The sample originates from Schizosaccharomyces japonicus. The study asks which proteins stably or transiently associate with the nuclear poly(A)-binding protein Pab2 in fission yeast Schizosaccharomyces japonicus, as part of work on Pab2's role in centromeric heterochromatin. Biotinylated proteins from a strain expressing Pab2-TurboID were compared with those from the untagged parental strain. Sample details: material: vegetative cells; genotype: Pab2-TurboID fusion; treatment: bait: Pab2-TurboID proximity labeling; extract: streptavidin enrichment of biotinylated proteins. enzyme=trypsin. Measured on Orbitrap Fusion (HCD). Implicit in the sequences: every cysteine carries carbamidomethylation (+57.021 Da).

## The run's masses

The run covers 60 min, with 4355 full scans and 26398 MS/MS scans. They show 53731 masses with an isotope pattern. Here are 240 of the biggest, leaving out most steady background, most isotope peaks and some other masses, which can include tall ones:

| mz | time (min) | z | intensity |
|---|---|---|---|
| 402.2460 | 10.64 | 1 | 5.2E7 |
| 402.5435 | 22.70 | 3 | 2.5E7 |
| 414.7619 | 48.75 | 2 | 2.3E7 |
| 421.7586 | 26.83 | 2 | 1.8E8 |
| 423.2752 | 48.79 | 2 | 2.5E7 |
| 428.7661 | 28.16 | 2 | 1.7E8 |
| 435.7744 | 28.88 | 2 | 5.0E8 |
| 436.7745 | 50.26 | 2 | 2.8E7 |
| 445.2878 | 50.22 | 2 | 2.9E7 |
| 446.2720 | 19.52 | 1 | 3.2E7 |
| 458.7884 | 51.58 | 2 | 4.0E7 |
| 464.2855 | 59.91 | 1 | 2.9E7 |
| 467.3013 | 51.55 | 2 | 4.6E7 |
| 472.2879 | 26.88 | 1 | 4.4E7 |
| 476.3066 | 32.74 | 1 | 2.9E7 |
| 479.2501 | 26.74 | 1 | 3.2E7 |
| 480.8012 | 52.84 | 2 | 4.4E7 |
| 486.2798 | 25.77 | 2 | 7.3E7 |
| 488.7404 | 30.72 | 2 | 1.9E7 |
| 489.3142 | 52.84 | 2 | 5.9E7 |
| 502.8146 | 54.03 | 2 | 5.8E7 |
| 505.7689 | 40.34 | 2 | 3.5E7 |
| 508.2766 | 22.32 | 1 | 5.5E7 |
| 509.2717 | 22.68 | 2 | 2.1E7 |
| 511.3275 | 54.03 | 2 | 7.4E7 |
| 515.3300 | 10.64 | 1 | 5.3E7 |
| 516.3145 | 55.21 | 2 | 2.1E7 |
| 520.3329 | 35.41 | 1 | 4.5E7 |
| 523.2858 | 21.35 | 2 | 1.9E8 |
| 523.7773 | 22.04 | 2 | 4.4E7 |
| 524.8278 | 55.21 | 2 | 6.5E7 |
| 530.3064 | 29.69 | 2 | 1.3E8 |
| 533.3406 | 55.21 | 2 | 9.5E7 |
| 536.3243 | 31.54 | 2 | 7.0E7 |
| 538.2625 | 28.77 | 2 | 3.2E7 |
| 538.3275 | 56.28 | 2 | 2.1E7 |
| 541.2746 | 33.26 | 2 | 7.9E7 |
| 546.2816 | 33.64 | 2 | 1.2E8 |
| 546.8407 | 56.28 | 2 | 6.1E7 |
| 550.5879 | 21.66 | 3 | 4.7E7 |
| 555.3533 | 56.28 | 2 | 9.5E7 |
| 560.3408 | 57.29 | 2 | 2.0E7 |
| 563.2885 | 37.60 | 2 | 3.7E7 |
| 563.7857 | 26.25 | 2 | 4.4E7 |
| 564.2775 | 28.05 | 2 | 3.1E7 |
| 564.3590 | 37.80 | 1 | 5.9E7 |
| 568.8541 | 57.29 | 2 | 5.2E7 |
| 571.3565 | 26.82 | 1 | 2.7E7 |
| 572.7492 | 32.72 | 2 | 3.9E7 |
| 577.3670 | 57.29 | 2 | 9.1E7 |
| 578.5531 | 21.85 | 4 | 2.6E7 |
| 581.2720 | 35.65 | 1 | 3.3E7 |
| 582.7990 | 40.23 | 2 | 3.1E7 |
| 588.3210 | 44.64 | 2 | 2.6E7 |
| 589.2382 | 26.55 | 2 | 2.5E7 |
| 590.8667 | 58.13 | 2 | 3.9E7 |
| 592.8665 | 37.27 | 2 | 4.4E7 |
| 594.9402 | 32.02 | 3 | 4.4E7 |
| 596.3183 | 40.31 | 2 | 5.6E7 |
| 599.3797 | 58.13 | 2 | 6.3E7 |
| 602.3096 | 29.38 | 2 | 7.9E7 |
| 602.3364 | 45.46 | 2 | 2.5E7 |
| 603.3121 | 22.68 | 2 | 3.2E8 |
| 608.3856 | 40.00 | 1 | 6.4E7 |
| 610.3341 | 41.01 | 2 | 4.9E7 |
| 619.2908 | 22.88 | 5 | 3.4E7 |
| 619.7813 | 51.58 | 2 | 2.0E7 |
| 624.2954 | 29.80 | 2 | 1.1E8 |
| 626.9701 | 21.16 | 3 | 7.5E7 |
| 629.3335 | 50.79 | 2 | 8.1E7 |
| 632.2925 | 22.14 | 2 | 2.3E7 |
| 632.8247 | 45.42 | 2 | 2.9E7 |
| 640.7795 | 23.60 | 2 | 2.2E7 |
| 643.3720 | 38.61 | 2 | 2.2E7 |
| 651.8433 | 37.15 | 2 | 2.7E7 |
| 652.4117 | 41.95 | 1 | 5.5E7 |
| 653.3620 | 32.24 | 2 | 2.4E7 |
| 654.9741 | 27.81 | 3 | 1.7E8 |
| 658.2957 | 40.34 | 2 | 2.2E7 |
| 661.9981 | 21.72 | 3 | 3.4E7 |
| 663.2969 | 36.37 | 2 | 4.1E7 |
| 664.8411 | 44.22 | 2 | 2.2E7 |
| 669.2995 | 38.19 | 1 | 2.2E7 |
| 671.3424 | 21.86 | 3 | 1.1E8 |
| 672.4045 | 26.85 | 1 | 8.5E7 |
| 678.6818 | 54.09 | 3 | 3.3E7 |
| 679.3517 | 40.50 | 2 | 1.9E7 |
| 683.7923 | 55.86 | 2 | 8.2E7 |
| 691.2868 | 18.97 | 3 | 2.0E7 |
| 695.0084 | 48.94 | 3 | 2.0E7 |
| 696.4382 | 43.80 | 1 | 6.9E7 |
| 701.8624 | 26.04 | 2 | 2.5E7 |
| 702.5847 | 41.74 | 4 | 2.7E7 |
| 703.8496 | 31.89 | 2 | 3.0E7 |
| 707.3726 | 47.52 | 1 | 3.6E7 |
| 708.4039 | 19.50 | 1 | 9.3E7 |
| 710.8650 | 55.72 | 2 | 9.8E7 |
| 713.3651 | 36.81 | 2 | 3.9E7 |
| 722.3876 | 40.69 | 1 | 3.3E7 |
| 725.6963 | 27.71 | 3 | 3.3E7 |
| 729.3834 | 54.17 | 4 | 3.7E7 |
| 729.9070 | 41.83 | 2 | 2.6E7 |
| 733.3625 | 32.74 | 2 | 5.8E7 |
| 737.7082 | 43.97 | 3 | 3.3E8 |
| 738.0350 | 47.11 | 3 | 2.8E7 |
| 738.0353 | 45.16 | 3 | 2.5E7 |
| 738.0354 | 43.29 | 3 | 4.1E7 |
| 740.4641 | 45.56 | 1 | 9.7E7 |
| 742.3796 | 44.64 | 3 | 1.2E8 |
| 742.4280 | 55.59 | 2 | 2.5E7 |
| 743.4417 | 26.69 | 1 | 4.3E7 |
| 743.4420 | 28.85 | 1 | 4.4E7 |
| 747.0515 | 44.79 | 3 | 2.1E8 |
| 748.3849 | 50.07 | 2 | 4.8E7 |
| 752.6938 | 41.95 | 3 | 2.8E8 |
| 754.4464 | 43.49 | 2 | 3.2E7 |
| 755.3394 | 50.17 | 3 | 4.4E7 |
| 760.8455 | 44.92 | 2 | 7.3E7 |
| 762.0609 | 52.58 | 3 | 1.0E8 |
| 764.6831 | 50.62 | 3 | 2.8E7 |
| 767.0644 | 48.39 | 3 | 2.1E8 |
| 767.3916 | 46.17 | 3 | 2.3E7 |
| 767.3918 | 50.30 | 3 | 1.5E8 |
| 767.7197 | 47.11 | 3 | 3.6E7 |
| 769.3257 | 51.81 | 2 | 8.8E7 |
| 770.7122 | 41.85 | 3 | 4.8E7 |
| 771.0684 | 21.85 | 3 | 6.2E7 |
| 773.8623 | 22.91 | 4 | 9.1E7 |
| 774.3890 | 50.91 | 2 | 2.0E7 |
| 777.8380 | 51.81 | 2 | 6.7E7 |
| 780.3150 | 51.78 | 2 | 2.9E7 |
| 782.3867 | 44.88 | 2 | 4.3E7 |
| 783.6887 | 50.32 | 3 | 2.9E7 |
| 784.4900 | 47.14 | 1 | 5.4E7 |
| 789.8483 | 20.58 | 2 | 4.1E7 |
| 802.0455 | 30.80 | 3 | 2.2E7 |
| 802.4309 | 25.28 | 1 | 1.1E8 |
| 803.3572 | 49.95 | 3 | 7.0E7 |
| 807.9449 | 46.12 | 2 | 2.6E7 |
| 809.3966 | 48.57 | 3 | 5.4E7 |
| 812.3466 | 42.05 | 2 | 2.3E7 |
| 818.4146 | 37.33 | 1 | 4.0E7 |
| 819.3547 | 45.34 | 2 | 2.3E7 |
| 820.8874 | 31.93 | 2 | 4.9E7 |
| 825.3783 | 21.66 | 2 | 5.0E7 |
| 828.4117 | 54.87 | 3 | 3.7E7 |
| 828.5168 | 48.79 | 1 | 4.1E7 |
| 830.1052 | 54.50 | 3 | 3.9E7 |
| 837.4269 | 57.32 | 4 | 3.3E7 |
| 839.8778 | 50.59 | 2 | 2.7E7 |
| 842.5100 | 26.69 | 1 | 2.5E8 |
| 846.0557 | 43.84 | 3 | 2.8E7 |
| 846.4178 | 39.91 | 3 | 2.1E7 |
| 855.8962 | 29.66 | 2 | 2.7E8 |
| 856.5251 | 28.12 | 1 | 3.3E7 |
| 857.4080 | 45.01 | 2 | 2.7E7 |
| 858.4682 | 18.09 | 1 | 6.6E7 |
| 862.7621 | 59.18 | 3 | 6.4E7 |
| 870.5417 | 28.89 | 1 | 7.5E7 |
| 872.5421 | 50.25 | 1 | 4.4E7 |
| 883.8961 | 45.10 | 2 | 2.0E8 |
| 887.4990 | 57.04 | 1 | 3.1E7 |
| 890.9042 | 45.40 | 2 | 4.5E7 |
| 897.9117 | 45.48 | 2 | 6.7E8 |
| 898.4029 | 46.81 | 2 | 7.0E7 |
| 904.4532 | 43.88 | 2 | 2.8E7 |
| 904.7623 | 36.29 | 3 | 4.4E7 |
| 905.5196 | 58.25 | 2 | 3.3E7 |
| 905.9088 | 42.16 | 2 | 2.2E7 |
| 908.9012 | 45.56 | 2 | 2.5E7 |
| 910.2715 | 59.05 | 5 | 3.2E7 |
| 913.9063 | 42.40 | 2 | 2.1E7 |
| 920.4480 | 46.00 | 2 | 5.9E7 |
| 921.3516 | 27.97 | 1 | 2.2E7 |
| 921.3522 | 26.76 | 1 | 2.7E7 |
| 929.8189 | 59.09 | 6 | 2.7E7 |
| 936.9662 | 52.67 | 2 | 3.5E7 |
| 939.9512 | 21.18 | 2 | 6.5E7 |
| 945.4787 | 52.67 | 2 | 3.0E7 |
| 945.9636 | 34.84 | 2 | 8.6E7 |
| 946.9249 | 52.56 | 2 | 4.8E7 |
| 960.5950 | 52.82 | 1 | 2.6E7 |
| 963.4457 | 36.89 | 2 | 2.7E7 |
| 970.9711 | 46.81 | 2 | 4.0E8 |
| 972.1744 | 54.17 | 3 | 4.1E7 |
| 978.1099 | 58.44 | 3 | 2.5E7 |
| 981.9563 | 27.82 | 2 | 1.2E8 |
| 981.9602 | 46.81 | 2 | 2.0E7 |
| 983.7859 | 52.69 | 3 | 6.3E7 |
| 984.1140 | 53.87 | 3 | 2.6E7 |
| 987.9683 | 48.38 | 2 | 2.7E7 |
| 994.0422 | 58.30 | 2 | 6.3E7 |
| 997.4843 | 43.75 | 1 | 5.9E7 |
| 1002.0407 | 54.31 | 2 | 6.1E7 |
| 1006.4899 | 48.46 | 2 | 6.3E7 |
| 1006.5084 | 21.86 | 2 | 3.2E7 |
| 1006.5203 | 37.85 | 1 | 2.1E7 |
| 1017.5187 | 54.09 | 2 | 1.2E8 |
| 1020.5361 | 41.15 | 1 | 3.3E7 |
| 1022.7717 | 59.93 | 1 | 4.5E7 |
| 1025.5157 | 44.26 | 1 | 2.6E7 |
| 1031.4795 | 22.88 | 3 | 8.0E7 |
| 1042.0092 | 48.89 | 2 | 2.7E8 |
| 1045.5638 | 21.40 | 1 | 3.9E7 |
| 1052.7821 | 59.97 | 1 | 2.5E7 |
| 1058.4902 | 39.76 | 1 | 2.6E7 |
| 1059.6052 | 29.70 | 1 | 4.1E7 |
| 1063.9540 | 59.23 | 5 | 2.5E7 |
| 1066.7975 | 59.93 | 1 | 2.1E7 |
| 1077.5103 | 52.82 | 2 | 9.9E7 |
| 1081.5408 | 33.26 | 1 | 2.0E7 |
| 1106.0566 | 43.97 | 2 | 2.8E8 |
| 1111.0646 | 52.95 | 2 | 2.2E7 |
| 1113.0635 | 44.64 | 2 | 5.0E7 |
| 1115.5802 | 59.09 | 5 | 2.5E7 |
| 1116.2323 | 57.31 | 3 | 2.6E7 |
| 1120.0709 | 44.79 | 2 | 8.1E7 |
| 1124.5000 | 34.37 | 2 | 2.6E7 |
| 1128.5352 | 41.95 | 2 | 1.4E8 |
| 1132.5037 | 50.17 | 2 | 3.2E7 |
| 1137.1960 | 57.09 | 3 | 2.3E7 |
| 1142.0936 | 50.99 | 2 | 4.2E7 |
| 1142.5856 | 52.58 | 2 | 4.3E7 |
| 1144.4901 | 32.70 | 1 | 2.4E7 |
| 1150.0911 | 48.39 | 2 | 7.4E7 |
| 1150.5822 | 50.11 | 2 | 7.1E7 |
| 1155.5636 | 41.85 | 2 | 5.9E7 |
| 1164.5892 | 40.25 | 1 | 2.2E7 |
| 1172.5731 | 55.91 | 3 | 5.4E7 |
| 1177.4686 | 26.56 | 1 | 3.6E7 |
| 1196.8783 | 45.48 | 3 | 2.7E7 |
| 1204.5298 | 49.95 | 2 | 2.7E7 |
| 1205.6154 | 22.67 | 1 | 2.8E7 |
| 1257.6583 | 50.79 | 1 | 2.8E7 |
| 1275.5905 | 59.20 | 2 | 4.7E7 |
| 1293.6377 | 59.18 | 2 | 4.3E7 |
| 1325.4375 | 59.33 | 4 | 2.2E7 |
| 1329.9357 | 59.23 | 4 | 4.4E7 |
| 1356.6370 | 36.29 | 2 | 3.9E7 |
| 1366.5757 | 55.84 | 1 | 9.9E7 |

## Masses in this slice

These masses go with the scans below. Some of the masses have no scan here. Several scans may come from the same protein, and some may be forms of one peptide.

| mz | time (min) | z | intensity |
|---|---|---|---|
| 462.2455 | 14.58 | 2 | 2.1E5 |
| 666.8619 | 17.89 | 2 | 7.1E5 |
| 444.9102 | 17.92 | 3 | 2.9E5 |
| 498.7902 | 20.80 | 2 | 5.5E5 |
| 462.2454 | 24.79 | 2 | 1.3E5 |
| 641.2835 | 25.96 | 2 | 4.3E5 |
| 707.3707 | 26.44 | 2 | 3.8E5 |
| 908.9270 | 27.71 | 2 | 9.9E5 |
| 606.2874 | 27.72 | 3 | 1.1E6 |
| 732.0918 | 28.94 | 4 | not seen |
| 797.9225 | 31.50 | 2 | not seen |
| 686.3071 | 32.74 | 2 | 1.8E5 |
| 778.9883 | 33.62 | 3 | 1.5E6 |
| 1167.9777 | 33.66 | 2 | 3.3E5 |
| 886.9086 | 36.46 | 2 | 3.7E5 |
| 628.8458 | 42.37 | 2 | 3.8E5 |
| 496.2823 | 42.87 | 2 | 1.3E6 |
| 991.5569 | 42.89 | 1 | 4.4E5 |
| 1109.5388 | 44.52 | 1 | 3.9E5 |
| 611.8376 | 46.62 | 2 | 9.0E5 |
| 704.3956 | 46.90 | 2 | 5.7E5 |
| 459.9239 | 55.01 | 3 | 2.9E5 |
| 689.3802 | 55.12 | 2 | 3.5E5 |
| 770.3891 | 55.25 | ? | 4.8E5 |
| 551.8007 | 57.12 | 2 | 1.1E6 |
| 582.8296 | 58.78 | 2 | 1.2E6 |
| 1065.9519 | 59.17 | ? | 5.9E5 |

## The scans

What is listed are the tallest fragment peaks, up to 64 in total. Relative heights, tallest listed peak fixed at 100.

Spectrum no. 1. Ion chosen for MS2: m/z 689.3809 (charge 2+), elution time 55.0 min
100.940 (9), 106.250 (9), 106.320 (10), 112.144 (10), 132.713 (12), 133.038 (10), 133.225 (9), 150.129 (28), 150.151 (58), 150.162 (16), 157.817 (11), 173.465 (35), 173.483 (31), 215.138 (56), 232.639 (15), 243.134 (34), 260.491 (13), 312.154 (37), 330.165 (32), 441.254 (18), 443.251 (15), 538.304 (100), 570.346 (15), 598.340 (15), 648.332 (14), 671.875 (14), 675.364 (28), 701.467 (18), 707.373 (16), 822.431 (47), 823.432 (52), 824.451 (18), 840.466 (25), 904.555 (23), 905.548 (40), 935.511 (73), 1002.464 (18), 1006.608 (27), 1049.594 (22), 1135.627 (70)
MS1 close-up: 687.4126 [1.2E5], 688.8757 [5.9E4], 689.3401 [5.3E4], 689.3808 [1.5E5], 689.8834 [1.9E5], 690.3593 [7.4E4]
Annotated peaks: 441.254 y3, 538.304 y4, 675.364 y5, 822.431 y6, 935.511 y7, 1135.627 y9, 243.134 b2, 330.165 b3, 443.251 b4, 840.466 b7, 312.154 b3-H2O, 215.138 a2
Peptide candidates: {"LESILFHPFFK": "99%"}
Source protein: 6-phosphogluconate dehydrogenase, decarboxylating (gnd1, B6K583)

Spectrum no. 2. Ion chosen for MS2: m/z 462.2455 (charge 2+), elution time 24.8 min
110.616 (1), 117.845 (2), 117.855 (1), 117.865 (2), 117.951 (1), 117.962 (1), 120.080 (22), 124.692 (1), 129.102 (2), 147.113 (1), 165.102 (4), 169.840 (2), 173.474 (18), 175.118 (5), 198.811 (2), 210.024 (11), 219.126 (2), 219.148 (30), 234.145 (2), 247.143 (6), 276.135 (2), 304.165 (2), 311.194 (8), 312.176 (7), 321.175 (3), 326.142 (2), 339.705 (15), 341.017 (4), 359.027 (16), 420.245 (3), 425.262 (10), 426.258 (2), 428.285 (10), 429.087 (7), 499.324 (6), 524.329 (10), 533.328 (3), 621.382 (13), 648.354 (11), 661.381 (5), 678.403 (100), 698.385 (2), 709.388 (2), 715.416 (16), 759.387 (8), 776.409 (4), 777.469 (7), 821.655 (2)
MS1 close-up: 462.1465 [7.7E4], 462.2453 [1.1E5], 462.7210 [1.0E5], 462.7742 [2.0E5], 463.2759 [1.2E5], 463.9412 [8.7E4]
Annotated peaks: 147.113 y1, 234.145 y2, 321.175 y3, 420.245 y4, 533.328 y5, 648.354 y6, 776.409 y7, 276.135 b2, 129.102 y1-H2O, 759.387 y7-NH3, 120.080 immonium F
Peptide candidates: {"FQDLVSSK": "99%"}
Source protein: U1 snRNP-associated protein Usp107 (usp107, B6K634)

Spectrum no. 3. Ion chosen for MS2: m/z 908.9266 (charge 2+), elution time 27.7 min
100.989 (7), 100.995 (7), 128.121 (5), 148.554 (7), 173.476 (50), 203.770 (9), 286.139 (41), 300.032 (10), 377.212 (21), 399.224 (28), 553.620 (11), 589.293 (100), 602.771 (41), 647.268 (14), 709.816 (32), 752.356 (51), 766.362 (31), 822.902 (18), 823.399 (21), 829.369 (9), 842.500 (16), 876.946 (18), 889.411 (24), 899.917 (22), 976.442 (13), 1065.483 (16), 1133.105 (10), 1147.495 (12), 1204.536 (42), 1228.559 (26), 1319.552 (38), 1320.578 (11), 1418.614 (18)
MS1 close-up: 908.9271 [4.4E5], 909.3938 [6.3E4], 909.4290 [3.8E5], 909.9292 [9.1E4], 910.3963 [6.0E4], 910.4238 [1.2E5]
Annotated peaks: 377.212 y3, 589.293 y5, 752.356 y6, 889.411 y7, 976.442 y8, 1147.495 y10, 1204.536 y11, 602.771 y11++, 1319.552 y12, 1418.614 y13, 709.816 y13++, 766.362 y14++, 822.902 y15++, 286.139 b3, 399.224 b4, 1065.483 b11, 1228.559 b12, 823.399 b9-H2O, 899.917 parent-H2O++
Peptide candidates: {"GDIIVDGGNSHYPDTTR": "99%"}
Source protein: 6-phosphogluconate dehydrogenase, decarboxylating (gnd1, B6K583)

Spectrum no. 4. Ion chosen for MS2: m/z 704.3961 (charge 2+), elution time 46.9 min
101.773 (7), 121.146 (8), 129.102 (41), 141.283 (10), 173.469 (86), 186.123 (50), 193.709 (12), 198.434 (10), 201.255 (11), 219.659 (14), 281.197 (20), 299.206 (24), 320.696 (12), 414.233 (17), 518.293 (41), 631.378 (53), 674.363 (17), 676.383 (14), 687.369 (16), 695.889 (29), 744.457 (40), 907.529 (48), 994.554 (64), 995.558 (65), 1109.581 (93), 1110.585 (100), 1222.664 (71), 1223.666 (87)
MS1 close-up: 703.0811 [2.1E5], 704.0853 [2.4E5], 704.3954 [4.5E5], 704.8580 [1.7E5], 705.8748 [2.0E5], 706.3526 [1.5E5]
Annotated peaks: 518.293 y4, 631.378 y5, 744.457 y6, 907.529 y7, 994.554 y8, 1109.581 y9, 1222.664 y10, 186.123 b2, 299.206 b3, 414.233 b4, 281.197 b3-H2O, 995.558 y8 isotope, 1110.585 y9 isotope, 1223.666 y10 isotope
Peptide candidates: {"GKLDSYLIEITR": "99%"}
Source protein: 6-phosphogluconate dehydrogenase, decarboxylating (gnd1, B6K583)

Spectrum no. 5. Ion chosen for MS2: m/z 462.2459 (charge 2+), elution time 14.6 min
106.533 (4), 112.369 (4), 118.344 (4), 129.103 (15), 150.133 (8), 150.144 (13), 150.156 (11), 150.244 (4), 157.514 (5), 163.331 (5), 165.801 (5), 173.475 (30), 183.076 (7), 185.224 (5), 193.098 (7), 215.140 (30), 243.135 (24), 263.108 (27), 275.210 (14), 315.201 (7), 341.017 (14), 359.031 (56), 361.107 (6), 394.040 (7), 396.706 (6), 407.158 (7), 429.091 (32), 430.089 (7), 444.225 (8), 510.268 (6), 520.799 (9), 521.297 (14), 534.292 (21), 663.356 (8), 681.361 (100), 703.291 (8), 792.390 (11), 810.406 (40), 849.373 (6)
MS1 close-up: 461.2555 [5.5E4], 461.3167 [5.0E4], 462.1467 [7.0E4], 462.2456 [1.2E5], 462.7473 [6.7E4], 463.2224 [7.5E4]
Annotated peaks: 275.210 y2, 534.292 y5, 681.361 y6, 810.406 y7, 243.135 b2, 129.103 y1-H2O, 663.356 y6-H2O, 792.390 y7-H2O, 396.706 y7-H2O++, 215.140 a2, 407.158 int FSGD
Peptide candidates: {"IEFSGDKK": "98%"}
Source protein: 6-phosphogluconate dehydrogenase, decarboxylating (gnd1, B6K583)

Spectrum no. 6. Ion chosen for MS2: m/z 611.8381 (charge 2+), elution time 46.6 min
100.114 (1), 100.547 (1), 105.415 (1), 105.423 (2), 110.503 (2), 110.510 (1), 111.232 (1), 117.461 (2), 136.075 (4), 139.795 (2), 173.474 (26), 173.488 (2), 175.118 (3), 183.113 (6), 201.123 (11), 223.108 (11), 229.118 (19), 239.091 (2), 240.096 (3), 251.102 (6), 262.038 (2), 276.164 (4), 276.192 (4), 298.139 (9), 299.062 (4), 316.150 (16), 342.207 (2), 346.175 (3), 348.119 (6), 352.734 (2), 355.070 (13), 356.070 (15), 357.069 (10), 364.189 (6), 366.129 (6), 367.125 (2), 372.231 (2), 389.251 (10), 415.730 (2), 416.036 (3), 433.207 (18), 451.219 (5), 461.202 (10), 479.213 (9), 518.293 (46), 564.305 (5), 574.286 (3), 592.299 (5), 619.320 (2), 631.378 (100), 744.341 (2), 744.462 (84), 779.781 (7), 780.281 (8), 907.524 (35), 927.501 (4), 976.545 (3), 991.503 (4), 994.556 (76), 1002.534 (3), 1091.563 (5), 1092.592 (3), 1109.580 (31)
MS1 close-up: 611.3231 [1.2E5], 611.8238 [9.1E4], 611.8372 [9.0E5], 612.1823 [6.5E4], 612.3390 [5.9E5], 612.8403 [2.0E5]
Against scan 4, the neutral mass is about 185.12 Da lighter. Shared peaks include scan 4's y4, y5, y6, y7, y8 and y9. Moved by the same mass: that scan's b4 to 229.118 (b2 here).
Annotated peaks: 175.118 y1, 276.164 y2, 389.251 y3, 518.293 y4, 631.378 y5, 744.462 y6, 907.524 y7, 994.556 y8, 1109.580 y9, 229.118 b2, 316.150 b3, 479.213 b4, 592.299 b5, 976.545 y8-H2O, 1091.563 y9-H2O, 298.139 b3-H2O, 461.202 b4-H2O, 574.286 b5-H2O, 201.123 a2, 451.219 a4, 564.305 a5, 223.108 int SY-CO, 251.102 int SY, 346.175 int SYL-H2O, 348.119 int DSY-H2O, 364.189 int SYL, 366.129 int DSY, 136.075 immonium Y
Peptide candidates: {"LDSYLIEITR": "99%"}
Source protein: 6-phosphogluconate dehydrogenase, decarboxylating (gnd1, B6K583)

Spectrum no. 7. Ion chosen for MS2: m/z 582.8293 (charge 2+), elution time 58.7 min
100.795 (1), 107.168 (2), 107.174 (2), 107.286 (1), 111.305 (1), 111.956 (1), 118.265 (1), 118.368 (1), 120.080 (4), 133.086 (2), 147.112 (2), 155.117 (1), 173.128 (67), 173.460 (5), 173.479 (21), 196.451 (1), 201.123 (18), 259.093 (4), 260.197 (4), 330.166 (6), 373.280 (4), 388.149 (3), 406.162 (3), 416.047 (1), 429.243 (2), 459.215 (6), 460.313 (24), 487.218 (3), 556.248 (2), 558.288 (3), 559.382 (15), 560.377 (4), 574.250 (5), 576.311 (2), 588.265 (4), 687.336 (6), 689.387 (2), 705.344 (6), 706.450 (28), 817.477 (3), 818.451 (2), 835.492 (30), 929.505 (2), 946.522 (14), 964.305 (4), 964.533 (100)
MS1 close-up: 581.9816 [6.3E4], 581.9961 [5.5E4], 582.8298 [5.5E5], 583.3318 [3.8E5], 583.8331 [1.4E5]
Annotated peaks: 147.112 y1, 260.197 y2, 373.280 y3, 460.313 y4, 559.382 y5, 706.450 y6, 835.492 y7, 964.533 y8, 201.123 b2, 330.166 b3, 705.344 b6, 817.477 y7-H2O, 946.522 y8-H2O, 588.265 b5-H2O, 687.336 b6-H2O, 173.128 a2, 259.093 int EE, 388.149 int EEF-H2O, 406.162 int EEF, 120.080 immonium F
Peptide candidates: {"SIEEFVSLLK": "99%"}
Source protein: 6-phosphogluconate dehydrogenase, decarboxylating (gnd1, B6K583)

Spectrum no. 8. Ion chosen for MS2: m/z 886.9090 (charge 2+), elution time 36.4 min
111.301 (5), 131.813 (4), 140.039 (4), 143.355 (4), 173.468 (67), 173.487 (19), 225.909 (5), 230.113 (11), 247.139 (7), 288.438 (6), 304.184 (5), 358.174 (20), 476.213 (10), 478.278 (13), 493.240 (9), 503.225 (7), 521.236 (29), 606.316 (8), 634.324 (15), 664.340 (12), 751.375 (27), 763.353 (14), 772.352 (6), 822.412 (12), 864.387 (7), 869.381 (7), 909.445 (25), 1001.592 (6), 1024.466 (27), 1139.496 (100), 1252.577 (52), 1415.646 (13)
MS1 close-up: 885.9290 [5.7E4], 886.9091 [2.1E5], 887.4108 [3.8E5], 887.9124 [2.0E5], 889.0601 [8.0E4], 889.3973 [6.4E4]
Annotated peaks: 478.278 y4, 664.340 y6, 751.375 y7, 822.412 y8, 909.445 y9, 1024.466 y10, 1139.496 y11, 1252.577 y12, 1415.646 y13, 772.352 y14++, 230.113 b3, 358.174 b4, 521.236 b5, 634.324 b6, 864.387 b8, 763.353 y14-H2O++, 503.225 b5-H2O, 493.240 a5
Peptide candidates: {"TGAQYIDDSASGEGFVR": "99%"}
Source protein: Pre-mRNA-splicing factor SLU7 (slu7, B6K011)

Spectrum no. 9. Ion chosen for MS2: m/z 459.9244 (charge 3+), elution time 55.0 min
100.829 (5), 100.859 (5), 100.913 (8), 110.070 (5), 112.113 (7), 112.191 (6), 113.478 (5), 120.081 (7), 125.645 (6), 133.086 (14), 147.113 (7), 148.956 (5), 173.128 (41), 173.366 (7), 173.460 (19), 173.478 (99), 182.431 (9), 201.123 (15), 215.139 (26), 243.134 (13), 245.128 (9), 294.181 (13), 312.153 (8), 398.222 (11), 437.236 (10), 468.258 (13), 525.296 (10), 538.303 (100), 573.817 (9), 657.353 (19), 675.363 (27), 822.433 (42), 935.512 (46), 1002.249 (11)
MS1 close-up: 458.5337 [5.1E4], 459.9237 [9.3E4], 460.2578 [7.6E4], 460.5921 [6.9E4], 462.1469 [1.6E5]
The same neutral mass as scan 1, at another charge and at about the same time. Shared peaks include scan 1's b2, y4, y5, y6 and y7.
Annotated peaks: 147.113 y1, 294.181 y2, 538.303 y4, 675.363 y5, 822.433 y6, 935.512 y7, 468.258 y7++, 243.134 b2, 312.153 b3-H2O, 215.139 a2, 173.128 int SI-CO, 201.123 int SI, 245.128 int PF, 398.222 int LFH, 110.070 immonium H, 120.081 immonium F
Peptide candidates: {"LESILFHPFFK": "99%"}
Source protein: 6-phosphogluconate dehydrogenase, decarboxylating (gnd1, B6K583)

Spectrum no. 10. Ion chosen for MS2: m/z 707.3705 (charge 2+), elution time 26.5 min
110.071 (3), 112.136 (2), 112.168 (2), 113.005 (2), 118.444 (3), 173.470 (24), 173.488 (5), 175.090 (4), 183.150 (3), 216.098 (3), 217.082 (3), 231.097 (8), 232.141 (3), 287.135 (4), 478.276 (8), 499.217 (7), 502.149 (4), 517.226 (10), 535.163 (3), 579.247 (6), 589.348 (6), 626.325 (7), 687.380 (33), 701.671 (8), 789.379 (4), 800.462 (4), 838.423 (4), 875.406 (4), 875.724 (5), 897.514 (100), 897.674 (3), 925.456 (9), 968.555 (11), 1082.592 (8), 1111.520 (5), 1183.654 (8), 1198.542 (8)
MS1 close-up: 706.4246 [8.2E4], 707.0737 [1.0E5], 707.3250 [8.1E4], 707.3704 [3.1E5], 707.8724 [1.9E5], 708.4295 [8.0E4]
Annotated peaks: 687.380 y6, 800.462 y7, 897.514 y8, 968.555 y9, 1082.592 y10, 1183.654 y11, 231.097 b2, 517.226 b5, 499.217 b5-H2O, 216.098 int TN, 287.135 int TNA
Peptide candidates: {"TETNAPLPSQSLR": "99%"}
Source protein: Pre-mRNA-splicing factor SLU7 (slu7, B6K011)
Apparently also in the isolation window: SESGESCTVFVGR, charge 2, m/z 707.82; its peaks: 217.082 b2, 232.141 y2, 478.276 y4, 838.423 y7, 925.456 y8, 1111.520 y10

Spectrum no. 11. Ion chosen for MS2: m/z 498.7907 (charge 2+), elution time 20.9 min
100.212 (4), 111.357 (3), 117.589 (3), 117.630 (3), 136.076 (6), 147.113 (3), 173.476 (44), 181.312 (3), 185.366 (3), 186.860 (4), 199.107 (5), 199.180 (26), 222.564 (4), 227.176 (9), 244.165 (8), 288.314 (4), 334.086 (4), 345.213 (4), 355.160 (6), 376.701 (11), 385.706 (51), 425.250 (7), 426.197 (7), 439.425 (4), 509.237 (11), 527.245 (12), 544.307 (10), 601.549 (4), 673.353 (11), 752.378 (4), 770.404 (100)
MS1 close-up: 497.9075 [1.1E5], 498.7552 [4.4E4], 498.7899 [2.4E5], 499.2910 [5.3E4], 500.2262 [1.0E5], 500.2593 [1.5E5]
Annotated peaks: 147.113 y1, 244.165 y2, 345.213 y3, 544.307 y5, 673.353 y6, 770.404 y7, 385.706 y7++, 227.176 b2, 376.701 y7-H2O++, 199.180 a2, 199.107 int TP, 355.160 int PEQ, 426.197 int PEQA, 527.245 int PEQAT
Peptide candidates: {"ILPEQATPK": "99%"}
Source protein: 6-phosphogluconate dehydrogenase, decarboxylating (gnd1, B6K583)

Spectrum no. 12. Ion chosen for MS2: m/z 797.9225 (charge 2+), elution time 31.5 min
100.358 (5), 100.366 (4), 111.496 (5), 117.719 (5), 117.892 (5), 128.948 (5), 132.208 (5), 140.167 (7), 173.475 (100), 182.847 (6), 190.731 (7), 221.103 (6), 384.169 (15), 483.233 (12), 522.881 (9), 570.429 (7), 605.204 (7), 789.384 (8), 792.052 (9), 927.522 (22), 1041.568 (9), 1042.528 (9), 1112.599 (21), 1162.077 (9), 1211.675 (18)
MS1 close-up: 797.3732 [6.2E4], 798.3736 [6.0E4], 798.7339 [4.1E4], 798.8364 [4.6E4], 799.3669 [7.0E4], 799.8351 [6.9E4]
Annotated peaks: 927.522 y9, 1041.568 y10, 1112.599 y11, 1211.675 y12, 384.169 b3, 483.233 b4, 221.103 b2-CH4SO
Peptide candidates: {"M[Oxidation]HVVANPTAAEVLAR": "90%"}
Source protein: Pre-mRNA-splicing factor SLU7 (slu7, B6K011)

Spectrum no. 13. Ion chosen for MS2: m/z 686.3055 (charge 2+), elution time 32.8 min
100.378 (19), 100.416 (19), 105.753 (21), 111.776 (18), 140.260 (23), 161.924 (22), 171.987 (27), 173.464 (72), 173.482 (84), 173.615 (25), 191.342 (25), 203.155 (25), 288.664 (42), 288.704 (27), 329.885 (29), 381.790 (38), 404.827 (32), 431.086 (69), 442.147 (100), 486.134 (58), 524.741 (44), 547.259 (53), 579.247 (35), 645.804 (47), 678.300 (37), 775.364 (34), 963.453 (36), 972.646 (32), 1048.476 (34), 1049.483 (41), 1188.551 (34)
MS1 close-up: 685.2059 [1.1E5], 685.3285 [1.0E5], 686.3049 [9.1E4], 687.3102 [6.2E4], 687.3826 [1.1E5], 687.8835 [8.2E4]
Annotated peaks: 547.259 y5, 775.364 y7, 963.453 y9
Peptide candidates: {"NFM[Oxidation]STDIGPSMR": "70%"}
Source protein: Pre-mRNA-splicing factor SLU7 (slu7, B6K011), if the peptide is right

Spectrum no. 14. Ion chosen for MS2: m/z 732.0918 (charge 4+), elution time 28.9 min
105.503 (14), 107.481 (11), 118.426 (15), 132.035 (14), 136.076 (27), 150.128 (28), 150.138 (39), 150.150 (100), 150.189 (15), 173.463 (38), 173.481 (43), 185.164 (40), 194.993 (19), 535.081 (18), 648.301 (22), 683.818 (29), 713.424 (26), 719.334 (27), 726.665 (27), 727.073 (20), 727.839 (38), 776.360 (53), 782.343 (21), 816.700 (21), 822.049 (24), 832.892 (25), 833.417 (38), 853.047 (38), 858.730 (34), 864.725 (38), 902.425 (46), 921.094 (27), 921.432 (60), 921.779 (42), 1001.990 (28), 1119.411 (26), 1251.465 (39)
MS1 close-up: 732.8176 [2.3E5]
Annotated peaks: 648.301 y12++, 683.818 y13++, 719.334 y14++, 776.360 y15++, 832.892 y16++, 921.094 y26+++, 136.076 immonium Y, 921.432 y26+++ isotope
Peptide candidates: {"YGIQTEHSSEQLNAASEADKETTDATK picked at isotope +1": "60%"}
Source protein: Pre-mRNA-splicing factor SLU7 (slu7, B6K011), if the peptide is right

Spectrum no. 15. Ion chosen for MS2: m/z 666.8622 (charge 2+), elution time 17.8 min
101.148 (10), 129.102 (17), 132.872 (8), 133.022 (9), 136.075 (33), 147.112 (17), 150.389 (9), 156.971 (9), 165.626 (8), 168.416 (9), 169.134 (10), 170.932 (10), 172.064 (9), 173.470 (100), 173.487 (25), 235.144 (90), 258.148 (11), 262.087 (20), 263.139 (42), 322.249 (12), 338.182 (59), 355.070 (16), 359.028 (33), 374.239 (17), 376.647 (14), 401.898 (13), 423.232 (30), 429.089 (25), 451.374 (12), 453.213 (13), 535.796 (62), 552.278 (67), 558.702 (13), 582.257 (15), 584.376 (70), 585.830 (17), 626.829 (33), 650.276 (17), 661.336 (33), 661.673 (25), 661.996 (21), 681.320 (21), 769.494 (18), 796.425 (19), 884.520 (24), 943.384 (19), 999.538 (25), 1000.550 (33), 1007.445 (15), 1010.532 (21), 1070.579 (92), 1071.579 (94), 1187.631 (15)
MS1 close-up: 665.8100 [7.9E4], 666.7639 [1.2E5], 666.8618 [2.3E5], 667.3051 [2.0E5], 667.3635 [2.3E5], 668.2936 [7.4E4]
Annotated peaks: 147.112 y1, 374.239 y3, 584.376 y5, 769.494 y7, 884.520 y8, 999.538 y9, 1070.579 y10, 535.796 y10++, 263.139 b2, 129.102 y1-H2O, 258.148 y2-NH3, 235.144 a2, 136.075 immonium Y, 1071.579 y10 isotope
Peptide candidates: {"YVADDGKPIVQK": "99%"}
Source protein: 6-phosphogluconate dehydrogenase, decarboxylating (gnd1, B6K583)

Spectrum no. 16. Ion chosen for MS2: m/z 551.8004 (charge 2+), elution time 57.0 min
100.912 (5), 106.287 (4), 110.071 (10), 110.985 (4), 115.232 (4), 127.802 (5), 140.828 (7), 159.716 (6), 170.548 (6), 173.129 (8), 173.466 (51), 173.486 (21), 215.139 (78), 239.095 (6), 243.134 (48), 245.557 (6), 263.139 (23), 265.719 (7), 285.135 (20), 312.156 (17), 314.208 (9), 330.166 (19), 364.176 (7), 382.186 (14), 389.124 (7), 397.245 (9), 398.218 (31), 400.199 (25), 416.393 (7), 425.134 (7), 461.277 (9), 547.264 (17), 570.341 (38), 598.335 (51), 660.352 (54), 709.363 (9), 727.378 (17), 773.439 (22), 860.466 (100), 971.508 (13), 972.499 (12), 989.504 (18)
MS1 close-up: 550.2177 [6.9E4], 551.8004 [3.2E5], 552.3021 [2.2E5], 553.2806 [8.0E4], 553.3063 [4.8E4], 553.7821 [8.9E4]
Compared with scan 1, the neutral mass is about 275.16 Da lighter. Recurring here: that scan's b2 and b3. Shifted by that mass: that scan's y4 to 263.139 (y2 here), y5 to 400.199 (y3 here), y6 to 547.264 (y4 here), y7 to 660.352 (y5 here), y9 to 860.466 (y7 here).
Annotated peaks: 263.139 y2, 400.199 y3, 547.264 y4, 660.352 y5, 773.439 y6, 860.466 y7, 989.504 y8, 243.134 b2, 330.166 b3, 382.186 y3-H2O, 971.508 y8-H2O, 312.156 b3-H2O, 215.139 a2, 285.135 int FH, 314.208 int SIL, 398.218 int LFH, 461.277 int SILF, 110.071 immonium H
Peptide candidates: {"LESILFHPF": "99%"}
Source protein: 6-phosphogluconate dehydrogenase, decarboxylating (gnd1, B6K583)

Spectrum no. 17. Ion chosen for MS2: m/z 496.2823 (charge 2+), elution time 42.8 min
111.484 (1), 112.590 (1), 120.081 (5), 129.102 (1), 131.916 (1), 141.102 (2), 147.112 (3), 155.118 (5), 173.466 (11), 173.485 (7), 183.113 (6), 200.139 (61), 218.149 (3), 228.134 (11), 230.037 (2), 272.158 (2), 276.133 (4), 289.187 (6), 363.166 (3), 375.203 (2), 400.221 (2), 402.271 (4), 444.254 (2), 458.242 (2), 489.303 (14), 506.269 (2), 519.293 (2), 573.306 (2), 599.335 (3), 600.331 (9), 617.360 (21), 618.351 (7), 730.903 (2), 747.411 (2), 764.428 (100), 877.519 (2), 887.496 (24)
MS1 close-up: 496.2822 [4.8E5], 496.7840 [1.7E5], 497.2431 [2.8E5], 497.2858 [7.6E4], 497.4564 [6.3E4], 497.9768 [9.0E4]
Annotated peaks: 147.112 y1, 218.149 y2, 289.187 y3, 402.271 y4, 489.303 y5, 617.360 y6, 764.428 y7, 877.519 y8, 228.134 b2, 375.203 b3, 129.102 y1-H2O, 272.158 y3-NH3, 600.331 y6-NH3, 200.139 a2, 276.133 int FQ, 363.166 int FQS, 400.221 int QSLA, 120.081 immonium F
Peptide candidates: {"NIFQSLAAK": "99%"}
Source protein: 6-phosphogluconate dehydrogenase, decarboxylating (gnd1, B6K583)

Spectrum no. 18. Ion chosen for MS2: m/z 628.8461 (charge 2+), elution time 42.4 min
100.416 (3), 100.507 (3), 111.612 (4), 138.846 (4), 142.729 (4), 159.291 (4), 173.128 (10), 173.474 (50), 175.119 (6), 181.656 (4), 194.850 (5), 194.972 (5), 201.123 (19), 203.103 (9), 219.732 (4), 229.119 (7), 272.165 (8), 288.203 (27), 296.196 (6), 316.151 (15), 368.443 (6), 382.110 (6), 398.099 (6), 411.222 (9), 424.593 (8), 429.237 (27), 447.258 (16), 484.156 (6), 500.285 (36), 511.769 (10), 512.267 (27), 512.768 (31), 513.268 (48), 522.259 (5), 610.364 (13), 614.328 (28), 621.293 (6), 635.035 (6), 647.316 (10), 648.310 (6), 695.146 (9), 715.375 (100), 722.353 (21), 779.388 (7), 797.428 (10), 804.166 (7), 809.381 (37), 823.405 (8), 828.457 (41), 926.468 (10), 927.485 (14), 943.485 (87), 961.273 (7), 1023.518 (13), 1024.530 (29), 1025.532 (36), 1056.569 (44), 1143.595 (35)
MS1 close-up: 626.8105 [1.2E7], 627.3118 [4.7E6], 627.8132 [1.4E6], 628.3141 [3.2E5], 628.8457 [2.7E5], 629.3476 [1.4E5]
Annotated peaks: 175.119 y1, 288.203 y2, 500.285 y4, 614.328 y5, 715.375 y6, 828.457 y7, 943.485 y8, 1056.569 y9, 1143.595 y10, 201.123 b2, 429.237 b4, 296.196 b3-H2O, 411.222 b4-H2O, 173.128 a2, 229.119 int LD, 316.151 int SLD
Peptide candidates: {"ISLDITNPDIR": "99%"}
Source protein: U1 snRNP-associated protein Usp107 (usp107, B6K634)

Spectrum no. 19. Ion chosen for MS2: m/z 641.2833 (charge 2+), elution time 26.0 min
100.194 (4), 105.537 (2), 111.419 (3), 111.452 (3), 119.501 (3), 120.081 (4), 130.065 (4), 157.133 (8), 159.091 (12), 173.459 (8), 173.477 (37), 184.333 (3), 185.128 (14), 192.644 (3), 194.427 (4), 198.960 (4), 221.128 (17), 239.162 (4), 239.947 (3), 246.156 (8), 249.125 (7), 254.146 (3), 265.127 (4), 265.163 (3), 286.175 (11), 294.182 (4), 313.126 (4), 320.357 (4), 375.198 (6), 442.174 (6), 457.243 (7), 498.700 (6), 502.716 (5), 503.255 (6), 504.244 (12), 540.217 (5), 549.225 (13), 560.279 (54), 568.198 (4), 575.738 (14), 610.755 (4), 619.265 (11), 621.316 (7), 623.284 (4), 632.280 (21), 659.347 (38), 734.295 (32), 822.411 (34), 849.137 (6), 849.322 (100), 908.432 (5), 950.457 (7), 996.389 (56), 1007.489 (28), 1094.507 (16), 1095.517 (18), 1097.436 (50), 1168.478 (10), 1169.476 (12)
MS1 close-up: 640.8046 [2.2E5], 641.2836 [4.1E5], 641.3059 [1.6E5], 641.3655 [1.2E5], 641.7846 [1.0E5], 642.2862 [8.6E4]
Annotated peaks: 246.156 y2, 375.198 y3, 504.244 y4, 619.265 y5, 734.295 y6, 849.322 y7, 996.389 y8, 498.700 y8++, 1097.436 y9, 549.225 y9++, 1168.478 y10, 185.128 b2, 286.175 b3, 540.217 y9-H2O++, 575.738 y10-H2O++, 157.133 a2, 632.280 parent-H2O++, 221.128 int TF-CO, 249.125 int TF, 120.081 immonium F, 1169.476 y10 isotope
Peptide candidates: {"LATFDDDEEAR": "99%"}
Source protein: U1 snRNP-associated protein Usp107 (usp107, B6K634)

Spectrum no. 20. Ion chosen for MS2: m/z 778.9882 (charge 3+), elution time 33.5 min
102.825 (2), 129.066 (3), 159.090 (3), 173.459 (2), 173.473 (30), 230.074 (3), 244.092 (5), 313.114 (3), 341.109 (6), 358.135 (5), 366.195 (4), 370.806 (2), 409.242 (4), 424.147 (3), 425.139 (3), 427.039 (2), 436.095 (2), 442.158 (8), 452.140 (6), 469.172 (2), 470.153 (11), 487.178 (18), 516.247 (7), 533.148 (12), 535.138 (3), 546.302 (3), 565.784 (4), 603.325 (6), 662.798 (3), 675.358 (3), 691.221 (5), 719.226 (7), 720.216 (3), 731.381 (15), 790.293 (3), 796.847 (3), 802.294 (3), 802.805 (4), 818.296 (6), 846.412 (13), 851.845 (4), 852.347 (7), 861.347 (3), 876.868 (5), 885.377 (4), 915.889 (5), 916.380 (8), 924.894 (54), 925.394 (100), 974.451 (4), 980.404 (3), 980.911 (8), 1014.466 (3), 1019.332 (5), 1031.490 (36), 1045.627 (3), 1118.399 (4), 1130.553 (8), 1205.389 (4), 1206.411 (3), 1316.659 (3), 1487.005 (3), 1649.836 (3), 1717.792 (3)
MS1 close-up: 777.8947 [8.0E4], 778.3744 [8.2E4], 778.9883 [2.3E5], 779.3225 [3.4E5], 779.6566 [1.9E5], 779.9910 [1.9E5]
Annotated peaks: 409.242 y3, 546.302 y4, 603.325 y5, 731.381 y7, 366.195 y7++, 846.412 y8, 974.451 y9, 1031.490 y10, 516.247 y10++, 1130.553 y11, 565.784 y11++, 924.894 y16++, 129.066 b2, 244.092 b3, 358.135 b4, 487.178 b5, 1019.332 b9, 1205.389 b10, 1014.466 y10-NH3, 915.889 y16-H2O++, 916.380 y16-NH3++, 980.404 y17-H2O++, 980.911 y17-NH3++, 341.109 b4-NH3, 469.172 b5-H2O, 470.153 b5-NH3, 436.095 int CCD, 533.148 int PCCD, 719.226 int PCCDW, 818.296 int PCCDWV, 159.090 immonium W, 925.394 y16++ isotope
Peptide candidates: {"AGDNEPCCDWVGQDGAGHYVK": "99%"}
Source protein: 6-phosphogluconate dehydrogenase, decarboxylating (gnd1, B6K583)

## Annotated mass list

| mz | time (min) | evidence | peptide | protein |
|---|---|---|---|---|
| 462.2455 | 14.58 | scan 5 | IEFSGDKK | gnd1 |
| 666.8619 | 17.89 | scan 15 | YVADDGKPIVQK | gnd1 |
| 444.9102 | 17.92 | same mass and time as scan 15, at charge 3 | YVADDGKPIVQK | gnd1 |
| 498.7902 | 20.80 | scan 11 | ILPEQATPK | gnd1 |
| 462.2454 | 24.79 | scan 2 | FQDLVSSK | usp107 |
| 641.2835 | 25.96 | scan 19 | LATFDDDEEAR | usp107 |
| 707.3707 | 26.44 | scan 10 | TETNAPLPSQSLR | slu7 |
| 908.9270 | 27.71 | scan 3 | GDIIVDGGNSHYPDTTR | gnd1 |
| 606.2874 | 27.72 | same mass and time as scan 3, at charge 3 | GDIIVDGGNSHYPDTTR | gnd1 |
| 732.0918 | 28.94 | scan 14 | YGIQTEHSSEQLNAASEADKETTDATK picked at isotope +1 (uncertain) | slu7, if the peptide is right |
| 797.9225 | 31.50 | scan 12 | M[Oxidation]HVVANPTAAEVLAR | slu7 |
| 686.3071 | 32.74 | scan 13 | NFM[Oxidation]STDIGPSMR (uncertain) | slu7, if the peptide is right |
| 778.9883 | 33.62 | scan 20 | AGDNEPCCDWVGQDGAGHYVK | gnd1 |
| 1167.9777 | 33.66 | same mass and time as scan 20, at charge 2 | AGDNEPCCDWVGQDGAGHYVK | gnd1 |
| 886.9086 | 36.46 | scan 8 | TGAQYIDDSASGEGFVR | slu7 |
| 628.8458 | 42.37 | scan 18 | ISLDITNPDIR | usp107 |
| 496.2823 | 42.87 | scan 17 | NIFQSLAAK | gnd1 |
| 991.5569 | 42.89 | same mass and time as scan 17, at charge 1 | NIFQSLAAK | gnd1 |
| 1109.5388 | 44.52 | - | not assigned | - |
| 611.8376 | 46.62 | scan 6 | LDSYLIEITR | gnd1 |
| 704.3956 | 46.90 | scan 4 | GKLDSYLIEITR | gnd1 |
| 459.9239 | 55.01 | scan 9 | LESILFHPFFK | gnd1 |
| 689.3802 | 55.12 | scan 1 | LESILFHPFFK | gnd1 |
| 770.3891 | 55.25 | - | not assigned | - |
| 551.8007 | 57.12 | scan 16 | LESILFHPF | gnd1 |
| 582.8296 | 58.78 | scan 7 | SIEEFVSLLK | gnd1 |
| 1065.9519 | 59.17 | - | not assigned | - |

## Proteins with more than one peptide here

- Scans 1, 3, 4, 5, 6, 7, 9, 11, 15, 16, 17 and 20: 11 peptides of 6-phosphogluconate dehydrogenase, decarboxylating (gnd1, B6K583). These scans cover residues 60-69, 98-114, 158-187, 229-240, 245-256, 312-319, 388-398 and 459-467 of its 492 residues.
- Scans 2, 18 and 19: 3 peptides of U1 snRNP-associated protein Usp107 (usp107, B6K634). These scans cover residues 72-79, 253-263 and 448-458 of its 663 residues.
- Scans 8, 10 and 12: 3 peptides of Pre-mRNA-splicing factor SLU7 (slu7, B6K011). These scans cover residues 224-236, 265-281 and 307-321 of its 409 residues. Scans 13 and 14 may belong here too.